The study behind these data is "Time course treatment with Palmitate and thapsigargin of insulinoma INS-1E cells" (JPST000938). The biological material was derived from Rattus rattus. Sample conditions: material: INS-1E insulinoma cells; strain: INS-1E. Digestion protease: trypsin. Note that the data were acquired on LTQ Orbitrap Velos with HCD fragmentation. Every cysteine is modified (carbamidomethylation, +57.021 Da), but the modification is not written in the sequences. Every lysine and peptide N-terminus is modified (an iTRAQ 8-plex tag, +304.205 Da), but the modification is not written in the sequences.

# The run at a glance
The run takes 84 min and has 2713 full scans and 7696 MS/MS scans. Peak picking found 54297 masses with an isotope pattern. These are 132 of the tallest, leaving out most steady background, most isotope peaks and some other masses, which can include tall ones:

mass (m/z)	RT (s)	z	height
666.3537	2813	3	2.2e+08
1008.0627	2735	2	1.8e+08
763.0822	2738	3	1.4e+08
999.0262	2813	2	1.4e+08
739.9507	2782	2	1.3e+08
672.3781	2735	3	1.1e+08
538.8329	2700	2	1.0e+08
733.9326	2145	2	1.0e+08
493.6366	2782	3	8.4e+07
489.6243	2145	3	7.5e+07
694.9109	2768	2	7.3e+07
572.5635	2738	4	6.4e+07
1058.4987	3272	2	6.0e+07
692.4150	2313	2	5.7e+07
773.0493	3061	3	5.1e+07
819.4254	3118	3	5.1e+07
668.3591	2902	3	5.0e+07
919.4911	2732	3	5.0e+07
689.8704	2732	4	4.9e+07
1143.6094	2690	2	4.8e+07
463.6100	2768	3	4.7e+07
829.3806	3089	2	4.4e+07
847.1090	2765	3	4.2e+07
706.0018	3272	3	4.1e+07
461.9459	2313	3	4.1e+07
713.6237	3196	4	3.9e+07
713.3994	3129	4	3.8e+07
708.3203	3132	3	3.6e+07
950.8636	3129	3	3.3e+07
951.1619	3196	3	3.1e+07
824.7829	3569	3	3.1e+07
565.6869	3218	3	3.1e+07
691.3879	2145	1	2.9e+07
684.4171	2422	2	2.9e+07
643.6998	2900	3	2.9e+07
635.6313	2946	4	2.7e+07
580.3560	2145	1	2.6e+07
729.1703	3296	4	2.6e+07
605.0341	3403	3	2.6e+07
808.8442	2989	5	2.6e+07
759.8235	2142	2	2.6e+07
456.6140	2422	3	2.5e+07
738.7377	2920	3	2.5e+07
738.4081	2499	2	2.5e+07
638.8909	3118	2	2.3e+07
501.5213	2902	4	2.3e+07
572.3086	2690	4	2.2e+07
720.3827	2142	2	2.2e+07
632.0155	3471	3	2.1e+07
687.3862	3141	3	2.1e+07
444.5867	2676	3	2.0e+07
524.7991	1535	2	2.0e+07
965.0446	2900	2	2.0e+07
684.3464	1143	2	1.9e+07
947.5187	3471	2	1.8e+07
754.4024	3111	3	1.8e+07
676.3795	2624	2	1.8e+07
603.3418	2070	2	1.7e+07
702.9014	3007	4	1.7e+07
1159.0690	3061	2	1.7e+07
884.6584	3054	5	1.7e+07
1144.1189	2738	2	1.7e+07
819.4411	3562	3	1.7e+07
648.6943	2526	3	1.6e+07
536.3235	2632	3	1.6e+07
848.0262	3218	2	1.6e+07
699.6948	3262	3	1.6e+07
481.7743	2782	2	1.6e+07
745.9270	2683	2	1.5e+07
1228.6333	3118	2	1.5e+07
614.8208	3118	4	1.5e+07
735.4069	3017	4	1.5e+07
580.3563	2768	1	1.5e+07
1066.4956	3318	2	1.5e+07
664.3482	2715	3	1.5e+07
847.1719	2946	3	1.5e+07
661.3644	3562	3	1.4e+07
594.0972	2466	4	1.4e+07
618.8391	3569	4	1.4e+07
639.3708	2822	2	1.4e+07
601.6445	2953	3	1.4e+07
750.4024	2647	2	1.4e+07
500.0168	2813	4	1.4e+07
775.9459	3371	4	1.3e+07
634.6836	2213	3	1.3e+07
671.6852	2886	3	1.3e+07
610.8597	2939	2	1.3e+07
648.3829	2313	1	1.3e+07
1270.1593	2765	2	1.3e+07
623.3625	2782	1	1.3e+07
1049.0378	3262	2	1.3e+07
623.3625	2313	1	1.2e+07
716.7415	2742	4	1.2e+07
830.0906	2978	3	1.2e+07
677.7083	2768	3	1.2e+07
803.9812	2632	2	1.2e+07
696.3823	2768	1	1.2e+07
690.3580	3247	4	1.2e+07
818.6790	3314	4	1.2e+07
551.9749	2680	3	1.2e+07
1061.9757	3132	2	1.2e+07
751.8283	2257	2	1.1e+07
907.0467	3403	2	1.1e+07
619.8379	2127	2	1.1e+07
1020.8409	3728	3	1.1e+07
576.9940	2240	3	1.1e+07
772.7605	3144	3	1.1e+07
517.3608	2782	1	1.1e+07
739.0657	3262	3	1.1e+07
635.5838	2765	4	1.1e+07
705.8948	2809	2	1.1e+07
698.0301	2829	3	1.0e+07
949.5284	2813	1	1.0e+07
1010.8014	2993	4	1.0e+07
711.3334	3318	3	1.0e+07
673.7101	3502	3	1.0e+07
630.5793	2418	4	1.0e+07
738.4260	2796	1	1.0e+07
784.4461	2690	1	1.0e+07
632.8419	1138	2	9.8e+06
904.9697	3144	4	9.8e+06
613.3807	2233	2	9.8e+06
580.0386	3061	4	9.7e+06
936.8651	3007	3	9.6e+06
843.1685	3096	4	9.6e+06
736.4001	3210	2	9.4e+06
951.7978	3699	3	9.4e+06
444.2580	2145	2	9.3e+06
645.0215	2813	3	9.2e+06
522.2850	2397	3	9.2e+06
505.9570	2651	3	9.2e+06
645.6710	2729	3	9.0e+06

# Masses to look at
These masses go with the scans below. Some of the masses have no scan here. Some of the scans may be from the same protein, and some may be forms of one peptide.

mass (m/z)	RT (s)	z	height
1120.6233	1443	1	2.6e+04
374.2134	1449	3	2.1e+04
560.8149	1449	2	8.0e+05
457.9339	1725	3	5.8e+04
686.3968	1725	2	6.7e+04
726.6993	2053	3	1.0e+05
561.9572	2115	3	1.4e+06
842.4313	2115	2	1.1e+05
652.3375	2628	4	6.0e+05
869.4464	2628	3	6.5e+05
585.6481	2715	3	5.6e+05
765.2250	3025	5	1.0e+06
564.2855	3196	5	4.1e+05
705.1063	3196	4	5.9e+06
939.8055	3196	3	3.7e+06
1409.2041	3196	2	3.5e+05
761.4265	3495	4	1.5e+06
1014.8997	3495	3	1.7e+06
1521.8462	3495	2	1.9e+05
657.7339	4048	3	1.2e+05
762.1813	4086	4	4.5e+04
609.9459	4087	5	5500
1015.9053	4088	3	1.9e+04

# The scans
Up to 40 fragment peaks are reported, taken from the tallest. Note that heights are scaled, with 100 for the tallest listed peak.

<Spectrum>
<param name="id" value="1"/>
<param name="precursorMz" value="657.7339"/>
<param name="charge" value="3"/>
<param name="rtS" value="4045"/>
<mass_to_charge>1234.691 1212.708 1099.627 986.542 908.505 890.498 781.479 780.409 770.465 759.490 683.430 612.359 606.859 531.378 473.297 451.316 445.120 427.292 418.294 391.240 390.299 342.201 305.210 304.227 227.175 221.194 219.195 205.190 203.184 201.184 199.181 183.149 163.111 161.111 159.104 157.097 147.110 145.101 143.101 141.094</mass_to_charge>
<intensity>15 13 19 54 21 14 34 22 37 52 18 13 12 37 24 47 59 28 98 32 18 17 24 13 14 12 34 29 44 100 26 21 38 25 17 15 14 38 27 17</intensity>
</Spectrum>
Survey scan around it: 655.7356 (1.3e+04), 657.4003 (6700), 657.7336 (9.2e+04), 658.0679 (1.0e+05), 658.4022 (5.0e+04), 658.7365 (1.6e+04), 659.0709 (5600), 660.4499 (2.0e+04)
Ion assignments: -
Matches: no peptide assigned

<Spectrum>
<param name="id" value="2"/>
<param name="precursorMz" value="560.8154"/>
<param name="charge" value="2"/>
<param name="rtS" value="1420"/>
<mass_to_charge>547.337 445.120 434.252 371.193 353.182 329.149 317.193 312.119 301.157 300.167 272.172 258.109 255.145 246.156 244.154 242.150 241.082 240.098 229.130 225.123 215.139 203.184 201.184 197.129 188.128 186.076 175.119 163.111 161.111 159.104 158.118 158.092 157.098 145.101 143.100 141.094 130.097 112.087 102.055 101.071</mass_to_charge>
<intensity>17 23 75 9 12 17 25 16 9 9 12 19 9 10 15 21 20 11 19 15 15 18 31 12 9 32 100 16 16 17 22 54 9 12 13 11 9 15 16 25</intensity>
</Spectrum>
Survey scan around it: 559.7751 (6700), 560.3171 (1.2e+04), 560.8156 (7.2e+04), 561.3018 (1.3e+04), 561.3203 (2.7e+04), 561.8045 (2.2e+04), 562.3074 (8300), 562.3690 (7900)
Ion assignments:
* 175.119 = y1 +R
* 246.156 = y2 +A
* 317.193 = y3 +A
* 434.252 = b1 +E
* 547.337 = b2 +L
* 158.092 = y1-NH3
* 229.130 = y2-NH3
* 300.167 = y3-NH3
* 329.149 = QEA internal
* 353.182 = LQE-H2O internal
* 371.193 = LQE internal
* 101.071 = Imm-Q
* 102.055 = Imm-E
* 112.087 = Imm-R-NH3
Matches: {"ELQEAAR": 0.99}
Source protein: Drebrin-like protein (Dbnl, Q9JHL4, Rattus norvegicus) (or a close relative)

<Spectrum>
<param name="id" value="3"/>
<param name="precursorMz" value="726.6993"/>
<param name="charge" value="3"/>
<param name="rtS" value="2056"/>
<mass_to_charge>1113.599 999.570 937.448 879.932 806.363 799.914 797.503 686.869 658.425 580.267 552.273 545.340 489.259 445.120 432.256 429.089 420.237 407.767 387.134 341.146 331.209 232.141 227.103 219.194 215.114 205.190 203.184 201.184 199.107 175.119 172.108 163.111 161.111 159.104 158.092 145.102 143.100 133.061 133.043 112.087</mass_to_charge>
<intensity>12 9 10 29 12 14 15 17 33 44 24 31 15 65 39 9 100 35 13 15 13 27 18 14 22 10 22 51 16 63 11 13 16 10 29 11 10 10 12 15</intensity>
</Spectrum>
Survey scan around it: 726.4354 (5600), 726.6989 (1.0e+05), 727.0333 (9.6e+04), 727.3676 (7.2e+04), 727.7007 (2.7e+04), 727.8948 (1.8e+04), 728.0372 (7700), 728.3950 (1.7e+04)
Ion assignments:
* 175.119 = y1 +R
* 232.141 = y2 +G
* 331.209 = y3 +V
* 432.256 = y4 +T
* 545.340 = y5 +I
* 658.425 = y6 +I
* 407.767 = y7++ +R
* 686.869 = y12++
* 799.914 = y14++ +PE
* 879.932 = y15++ +C
* 420.237 = b1 +D
* 580.267 = b2 +C
* 806.363 = b4 +PE
* 158.092 = y1-NH3
* 215.114 = y2-NH3
* 797.503 = y7-NH3
* 1113.599 = y10-NH3
* 552.273 = a2
* 199.107 = PE-CO internal
* 227.103 = PE internal
* 341.146 = PEN internal
* 387.134 = CPE internal
* 112.087 = Imm-R-NH3
* 133.043 = Imm-C(cam)
Matches: {"DCPENQNSDRIITVGR": 0.99}
Source protein: Zinc finger CCHC domain-containing protein 9 (Zcchc9, Q5XII6, Rattus norvegicus)

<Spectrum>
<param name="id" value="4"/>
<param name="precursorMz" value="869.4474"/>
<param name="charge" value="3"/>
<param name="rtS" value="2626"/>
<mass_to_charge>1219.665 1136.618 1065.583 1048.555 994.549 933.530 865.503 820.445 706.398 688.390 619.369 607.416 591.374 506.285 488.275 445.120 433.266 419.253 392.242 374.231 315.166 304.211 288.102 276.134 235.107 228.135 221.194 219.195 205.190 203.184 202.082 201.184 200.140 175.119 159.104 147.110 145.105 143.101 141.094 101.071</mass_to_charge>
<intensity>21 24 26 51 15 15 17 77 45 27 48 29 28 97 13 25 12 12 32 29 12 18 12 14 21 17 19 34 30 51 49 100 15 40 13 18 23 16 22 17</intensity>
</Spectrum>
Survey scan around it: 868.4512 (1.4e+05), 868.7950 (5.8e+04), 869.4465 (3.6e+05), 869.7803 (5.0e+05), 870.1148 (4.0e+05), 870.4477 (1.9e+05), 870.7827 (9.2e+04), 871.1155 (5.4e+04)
Ion assignments:
* 175.119 = y1 +R
* 607.416 = y2 +K
* 304.211 = y2++
* 865.503 = y4 +EE
* 994.549 = y5 +E
* 1065.583 = y6 +A
* 1136.618 = y7 +A
* 392.242 = b1 +S
* 506.285 = b2 +N
* 619.369 = b3 +L
* 706.398 = b4 +S
* 820.445 = b5 +N
* 933.530 = b6 +I
* 1048.555 = b7 +D
* 1219.665 = y8-CH4SO
* 488.275 = b2-H2O
* 688.390 = b4-H2O
* 591.374 = a3
* 200.140 = NL-CO internal
* 202.082 = SN internal
* 228.135 = NL internal
* 276.134 = FQ internal
* 315.166 = NLS internal
* 101.071 = Imm-Q
Matches: {"SNLSNIDFQM[+15.9949]AAEEEKR": 0.99}
Source protein: Adenylosuccinate lyase (Adsl, A6HSY1, Rattus norvegicus)

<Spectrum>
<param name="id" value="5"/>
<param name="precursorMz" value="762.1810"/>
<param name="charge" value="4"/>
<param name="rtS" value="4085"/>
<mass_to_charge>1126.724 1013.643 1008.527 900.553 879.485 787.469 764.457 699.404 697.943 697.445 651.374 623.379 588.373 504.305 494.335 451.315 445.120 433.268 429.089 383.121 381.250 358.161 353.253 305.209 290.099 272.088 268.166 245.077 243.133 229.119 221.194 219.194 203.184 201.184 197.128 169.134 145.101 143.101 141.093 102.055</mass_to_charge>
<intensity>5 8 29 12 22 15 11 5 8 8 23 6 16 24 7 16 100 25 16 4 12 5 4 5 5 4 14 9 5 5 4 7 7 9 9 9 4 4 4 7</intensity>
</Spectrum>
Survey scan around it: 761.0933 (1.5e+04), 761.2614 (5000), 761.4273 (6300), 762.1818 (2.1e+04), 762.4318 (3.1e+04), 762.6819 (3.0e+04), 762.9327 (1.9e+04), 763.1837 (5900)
Ion assignments:
* 451.315 = y1 +K
* 588.373 = y2 +H
* 787.469 = y4 +AQ
* 900.553 = y5 +L
* 1013.643 = y6 +L
* 1126.724 = y7 +L
* 697.445 = y10++ +PVA
* 433.268 = b1 +Q
* 504.305 = b2 +A
* 651.374 = b3 +F
* 764.457 = b4 +L
* 879.485 = b5 +D
* 1008.527 = b6 +E
* 699.404 = y3-NH3
* 623.379 = a3
* 169.134 = PV-CO internal
* 197.128 = PV internal
* 229.119 = LD internal
* 243.133 = EL internal
* 245.077 = DE internal
* 268.166 = PVA internal
* 272.088 = SSD-H2O internal
* 290.099 = SSD internal
* 358.161 = LDE internal
* 381.250 = LPVA internal
* 494.335 = PVALL internal
* 102.055 = Imm-E
* 305.209 = cleaved tag
* 697.943 = y10++ iso1
Matches: {"QAFLDELESSDLPVALLLAQHK": 0.99}
Source protein: CDK-activating kinase assembly factor MAT1 (Mnat1, A6HC54, Rattus norvegicus)

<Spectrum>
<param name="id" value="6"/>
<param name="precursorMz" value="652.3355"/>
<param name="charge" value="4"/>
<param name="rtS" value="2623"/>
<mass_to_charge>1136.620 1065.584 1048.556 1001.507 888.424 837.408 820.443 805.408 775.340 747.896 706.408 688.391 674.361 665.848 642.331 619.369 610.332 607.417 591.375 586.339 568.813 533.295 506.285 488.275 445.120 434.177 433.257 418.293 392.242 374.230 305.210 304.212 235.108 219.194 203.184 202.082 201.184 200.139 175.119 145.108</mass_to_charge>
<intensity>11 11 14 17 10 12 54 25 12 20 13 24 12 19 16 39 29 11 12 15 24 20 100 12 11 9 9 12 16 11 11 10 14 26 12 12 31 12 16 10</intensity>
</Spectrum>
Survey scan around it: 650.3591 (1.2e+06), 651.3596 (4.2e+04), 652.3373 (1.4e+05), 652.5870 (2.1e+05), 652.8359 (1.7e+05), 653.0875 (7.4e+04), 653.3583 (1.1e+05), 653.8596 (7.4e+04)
Same neutral mass as scan 4, at another charge and at about the same time. Shared peaks include scan 4's b4, b5, b7, y1, y2, y2++, y6 and y7.
Ion assignments:
* 175.119 = y1 +R
* 607.417 = y2 +K
* 304.212 = y2++
* 433.257 = y4++ +EE
* 1065.584 = y6 +AE
* 533.295 = y6++
* 1136.620 = y7 +A
* 568.813 = y7++
* 642.331 = y8++ +M[+15.9949]
* 837.408 = y11++ +DFQ
* 392.242 = b1 +S
* 506.285 = b2 +N
* 619.369 = b3 +L
* 706.408 = b4 +S
* 820.443 = b5 +N
* 1048.556 = b7 +ID
* 610.332 = y8-CH4SO++
* 805.408 = y11-CH4SO++
* 488.275 = b2-H2O
* 688.391 = b4-H2O
* 591.375 = a3
* 202.082 = SN internal
* 305.210 = cleaved tag
Matches: {"SNLSNIDFQM[+15.9949]AAEEEKR": 0.99}
Source protein: Adenylosuccinate lyase (Adsl, A6HSY1, Rattus norvegicus)

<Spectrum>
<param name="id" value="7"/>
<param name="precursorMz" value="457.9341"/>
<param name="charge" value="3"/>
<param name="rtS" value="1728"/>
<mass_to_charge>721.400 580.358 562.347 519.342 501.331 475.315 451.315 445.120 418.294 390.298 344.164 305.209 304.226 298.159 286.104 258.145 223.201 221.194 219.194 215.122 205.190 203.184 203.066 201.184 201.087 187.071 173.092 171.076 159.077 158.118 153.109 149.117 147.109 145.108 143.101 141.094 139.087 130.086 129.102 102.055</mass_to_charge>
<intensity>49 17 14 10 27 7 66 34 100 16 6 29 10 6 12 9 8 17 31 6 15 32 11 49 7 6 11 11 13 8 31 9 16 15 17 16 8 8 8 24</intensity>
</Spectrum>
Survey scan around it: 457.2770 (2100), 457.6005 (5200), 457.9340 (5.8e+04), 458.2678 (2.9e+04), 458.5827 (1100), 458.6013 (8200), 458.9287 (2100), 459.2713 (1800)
Ion assignments:
* 451.315 = y1 +K
* 580.358 = y2 +E
* 418.294 = b1 +L
* 519.342 = b2 +T
* 721.400 = b4 +SD
* 562.347 = y2-H2O
* 501.331 = b2-H2O
* 390.298 = a1
* 102.055 = Imm-E
* 305.209 = cleaved tag
Matches: {"LTSDAEK": 0.98}
Source protein: E3 ubiquitin-protein ligase RNF123 (Rnf123, D3ZXK7, Rattus norvegicus)

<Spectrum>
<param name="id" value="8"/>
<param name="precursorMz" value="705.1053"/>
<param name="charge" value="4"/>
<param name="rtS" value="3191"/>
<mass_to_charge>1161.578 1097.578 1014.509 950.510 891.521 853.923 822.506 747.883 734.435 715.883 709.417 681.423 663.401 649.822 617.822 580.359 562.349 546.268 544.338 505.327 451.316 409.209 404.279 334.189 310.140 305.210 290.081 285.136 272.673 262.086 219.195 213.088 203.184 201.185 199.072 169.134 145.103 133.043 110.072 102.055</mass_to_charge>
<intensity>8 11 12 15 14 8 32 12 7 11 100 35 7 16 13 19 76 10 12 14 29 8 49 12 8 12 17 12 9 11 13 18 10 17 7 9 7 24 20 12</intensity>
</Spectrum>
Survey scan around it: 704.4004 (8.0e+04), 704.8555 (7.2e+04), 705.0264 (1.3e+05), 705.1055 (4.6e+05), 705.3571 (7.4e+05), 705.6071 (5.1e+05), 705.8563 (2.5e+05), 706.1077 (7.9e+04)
Ion assignments:
* 451.316 = y1 +K
* 580.359 = y2 +E
* 1014.509 = y6
* 1161.578 = y7 +F
* 649.822 = y8++ +H
* 747.883 = y10++ +PV
* 853.923 = y12++ +PD
* 404.279 = b1 +V
* 505.327 = b2 +T
* 562.349 = b3 +G
* 709.417 = b4 +F
* 822.506 = b5 +L
* 663.401 = y3-CH4SO
* 734.435 = y4-CH4SO
* 950.510 = y6-CH4SO
* 1097.578 = y7-CH4SO
* 617.822 = y8-CH4SO++
* 715.883 = y10-CH4SO++
* 544.338 = b3-H2O
* 681.423 = a4
* 213.088 = PD internal
* 262.086 = CE-CO internal
* 285.136 = HF internal
* 290.081 = CE internal
* 310.140 = PDP internal
* 334.189 = PVH internal
* 409.209 = PDPV internal
* 546.268 = PDPVH internal
* 102.055 = Imm-E
* 110.072 = Imm-H
* 133.043 = Imm-C(cam)
* 305.210 = cleaved tag
Matches: {"VTGFLCEPDPVHFSEAM[+15.9949]EK": 0.99}
Source protein: Alpha-1,3/1,6-mannosyltransferase ALG2 (Alg2, A6KJG8, Rattus norvegicus)

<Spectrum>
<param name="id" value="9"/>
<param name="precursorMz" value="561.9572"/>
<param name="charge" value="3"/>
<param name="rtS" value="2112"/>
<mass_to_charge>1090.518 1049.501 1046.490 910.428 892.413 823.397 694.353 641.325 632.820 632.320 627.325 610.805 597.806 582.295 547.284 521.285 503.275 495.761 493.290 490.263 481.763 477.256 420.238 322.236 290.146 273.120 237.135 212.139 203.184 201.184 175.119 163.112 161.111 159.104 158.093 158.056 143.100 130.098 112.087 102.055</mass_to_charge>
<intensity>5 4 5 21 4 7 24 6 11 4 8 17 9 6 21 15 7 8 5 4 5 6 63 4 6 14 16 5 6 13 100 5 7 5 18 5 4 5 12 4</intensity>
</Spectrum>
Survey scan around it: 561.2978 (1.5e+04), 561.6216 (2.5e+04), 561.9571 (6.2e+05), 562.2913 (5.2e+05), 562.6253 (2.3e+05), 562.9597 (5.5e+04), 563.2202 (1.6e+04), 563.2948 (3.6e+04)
Ion assignments:
* 175.119 = y1 +R
* 290.146 = y2 +D
* 490.263 = y4 +SL
* 547.284 = y5 +G
* 694.353 = y6 +F
* 823.397 = y7 +E
* 910.428 = y8 +S
* 582.295 = y10++ +PR
* 632.820 = y11++ +T
* 420.238 = b1 +D
* 521.285 = b2 +T
* 495.761 = b6++
* 597.806 = b8++ +FG
* 641.325 = b9++ +S
* 158.093 = y1-NH3
* 273.120 = y2-NH3
* 892.413 = y8-H2O
* 1049.501 = y9-NH3
* 503.275 = b2-H2O
* 632.320 = b9-H2O++
* 493.290 = a2
* 102.055 = Imm-E
* 112.087 = Imm-R-NH3
Matches: {"DTPRSEFGSLDR": 0.99}
Source protein: MIA SH3 domain ER export factor 3 (Mia3, A0ABK0LMS4, Rattus norvegicus)

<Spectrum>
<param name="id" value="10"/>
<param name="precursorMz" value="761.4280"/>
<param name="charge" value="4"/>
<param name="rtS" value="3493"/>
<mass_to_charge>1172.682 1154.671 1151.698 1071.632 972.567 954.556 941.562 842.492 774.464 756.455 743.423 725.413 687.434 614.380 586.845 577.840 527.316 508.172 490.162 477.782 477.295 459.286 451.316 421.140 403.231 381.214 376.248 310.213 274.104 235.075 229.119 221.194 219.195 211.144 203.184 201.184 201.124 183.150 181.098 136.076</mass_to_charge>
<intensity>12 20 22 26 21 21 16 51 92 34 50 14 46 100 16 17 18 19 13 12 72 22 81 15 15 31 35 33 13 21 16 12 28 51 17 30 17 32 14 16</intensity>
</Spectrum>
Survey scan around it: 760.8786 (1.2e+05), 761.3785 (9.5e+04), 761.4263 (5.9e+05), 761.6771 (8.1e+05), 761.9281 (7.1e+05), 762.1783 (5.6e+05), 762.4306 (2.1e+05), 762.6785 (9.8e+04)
Ion assignments:
* 451.316 = y1 +K
* 614.380 = y2 +Y
* 743.423 = y3 +E
* 842.492 = y4 +V
* 941.562 = y5 +V
* 1151.698 = y7 +PL
* 376.248 = b1 +A
* 477.295 = b2 +T
* 687.434 = b4 +PL
* 774.464 = b5 +S
* 972.567 = b7 +PT
* 1071.632 = b8 +V
* 1172.682 = b9 +T
* 725.413 = y3-H2O
* 459.286 = b2-H2O
* 756.455 = b5-H2O
* 954.556 = b7-H2O
* 1154.671 = b9-H2O
* 183.150 = PL-CO internal
* 201.124 = LS internal
* 211.144 = PL internal
* 229.119 = VE internal
* 235.075 = SM[+15.9949] internal
* 274.104 = SAD internal
* 310.213 = VPL internal
* 421.140 = M[+15.9949]SAD internal
* 136.076 = Imm-Y
Matches: {"ATPLSPTVTLSM[+15.9949]SADVPLVVEYK": 0.99}
Source protein: Proliferating cell nuclear antigen (Pcna, P04961, Rattus norvegicus)

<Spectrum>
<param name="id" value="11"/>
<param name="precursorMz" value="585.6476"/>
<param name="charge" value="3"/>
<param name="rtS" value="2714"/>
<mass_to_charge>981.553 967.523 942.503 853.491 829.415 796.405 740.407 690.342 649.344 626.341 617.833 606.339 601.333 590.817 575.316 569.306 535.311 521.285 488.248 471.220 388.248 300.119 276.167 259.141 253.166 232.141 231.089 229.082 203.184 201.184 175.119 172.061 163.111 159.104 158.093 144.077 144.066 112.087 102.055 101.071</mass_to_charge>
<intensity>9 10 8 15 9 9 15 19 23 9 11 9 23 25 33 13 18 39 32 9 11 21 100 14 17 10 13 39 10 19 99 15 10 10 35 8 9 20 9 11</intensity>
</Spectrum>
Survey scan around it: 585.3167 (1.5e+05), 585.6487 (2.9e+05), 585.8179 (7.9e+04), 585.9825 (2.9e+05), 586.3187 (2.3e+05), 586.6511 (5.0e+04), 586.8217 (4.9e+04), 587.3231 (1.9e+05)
Ion assignments:
* 175.119 = y1 +R
* 276.167 = y2 +T
* 575.316 = y5 +AVE
* 690.342 = y6 +D
* 617.833 = y10++
* 521.285 = b2 +TD
* 649.344 = b3 +Q
* 796.405 = b4 +F
* 590.817 = b7++ +LRD
* 626.341 = b8++ +A
* 158.093 = y1-NH3
* 259.141 = y2-NH3
* 829.415 = y7-NH3
* 942.503 = y8-NH3
* 101.071 = Imm-Q
* 102.055 = Imm-E
* 112.087 = Imm-R-NH3
Matches: {"TDQFLRDAVETR": 0.99}
Source protein: Ubiquinone biosynthesis protein COQ9, mitochondrial (Coq9, Q68FT1, Rattus norvegicus)

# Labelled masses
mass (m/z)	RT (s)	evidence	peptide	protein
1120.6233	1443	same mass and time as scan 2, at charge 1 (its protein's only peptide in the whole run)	ELQEAAR	Dbnl (or a close relative) (rests on one peptide)
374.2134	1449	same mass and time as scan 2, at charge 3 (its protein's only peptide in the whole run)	ELQEAAR	Dbnl (or a close relative) (rests on one peptide)
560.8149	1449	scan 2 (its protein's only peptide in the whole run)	ELQEAAR	Dbnl (or a close relative) (rests on one peptide)
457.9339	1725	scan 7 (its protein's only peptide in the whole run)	LTSDAEK	Rnf123 (rests on one peptide)
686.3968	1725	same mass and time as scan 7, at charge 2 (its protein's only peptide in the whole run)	LTSDAEK	Rnf123 (rests on one peptide)
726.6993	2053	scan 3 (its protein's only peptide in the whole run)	DCPENQNSDRIITVGR	Zcchc9 (rests on one peptide)
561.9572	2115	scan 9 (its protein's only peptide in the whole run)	DTPRSEFGSLDR	Mia3 (rests on one peptide)
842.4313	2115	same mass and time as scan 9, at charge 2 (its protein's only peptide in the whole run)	DTPRSEFGSLDR	Mia3 (rests on one peptide)
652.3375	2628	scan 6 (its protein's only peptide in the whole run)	SNLSNIDFQM[+15.9949]AAEEEKR	Adsl (rests on one peptide)
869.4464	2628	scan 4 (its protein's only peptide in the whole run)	SNLSNIDFQM[+15.9949]AAEEEKR	Adsl (rests on one peptide)
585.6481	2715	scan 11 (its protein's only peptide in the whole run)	TDQFLRDAVETR	Coq9 (rests on one peptide)
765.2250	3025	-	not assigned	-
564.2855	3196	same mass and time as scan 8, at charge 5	VTGFLCEPDPVHFSEAM[+15.9949]EK	Alg2
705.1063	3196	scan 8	VTGFLCEPDPVHFSEAM[+15.9949]EK	Alg2
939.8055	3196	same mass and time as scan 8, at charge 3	VTGFLCEPDPVHFSEAM[+15.9949]EK	Alg2
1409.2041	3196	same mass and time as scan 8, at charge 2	VTGFLCEPDPVHFSEAM[+15.9949]EK	Alg2
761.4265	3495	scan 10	ATPLSPTVTLSM[+15.9949]SADVPLVVEYK	Pcna
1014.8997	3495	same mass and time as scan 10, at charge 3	ATPLSPTVTLSM[+15.9949]SADVPLVVEYK	Pcna
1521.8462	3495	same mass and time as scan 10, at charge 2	ATPLSPTVTLSM[+15.9949]SADVPLVVEYK	Pcna
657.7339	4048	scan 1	not assigned	-
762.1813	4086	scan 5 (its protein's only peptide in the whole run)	QAFLDELESSDLPVALLLAQHK	Mnat1 (rests on one peptide)
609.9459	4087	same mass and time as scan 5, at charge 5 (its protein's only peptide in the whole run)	QAFLDELESSDLPVALLLAQHK	Mnat1 (rests on one peptide)
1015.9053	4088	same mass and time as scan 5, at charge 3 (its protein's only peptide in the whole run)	QAFLDELESSDLPVALLLAQHK	Mnat1 (rests on one peptide)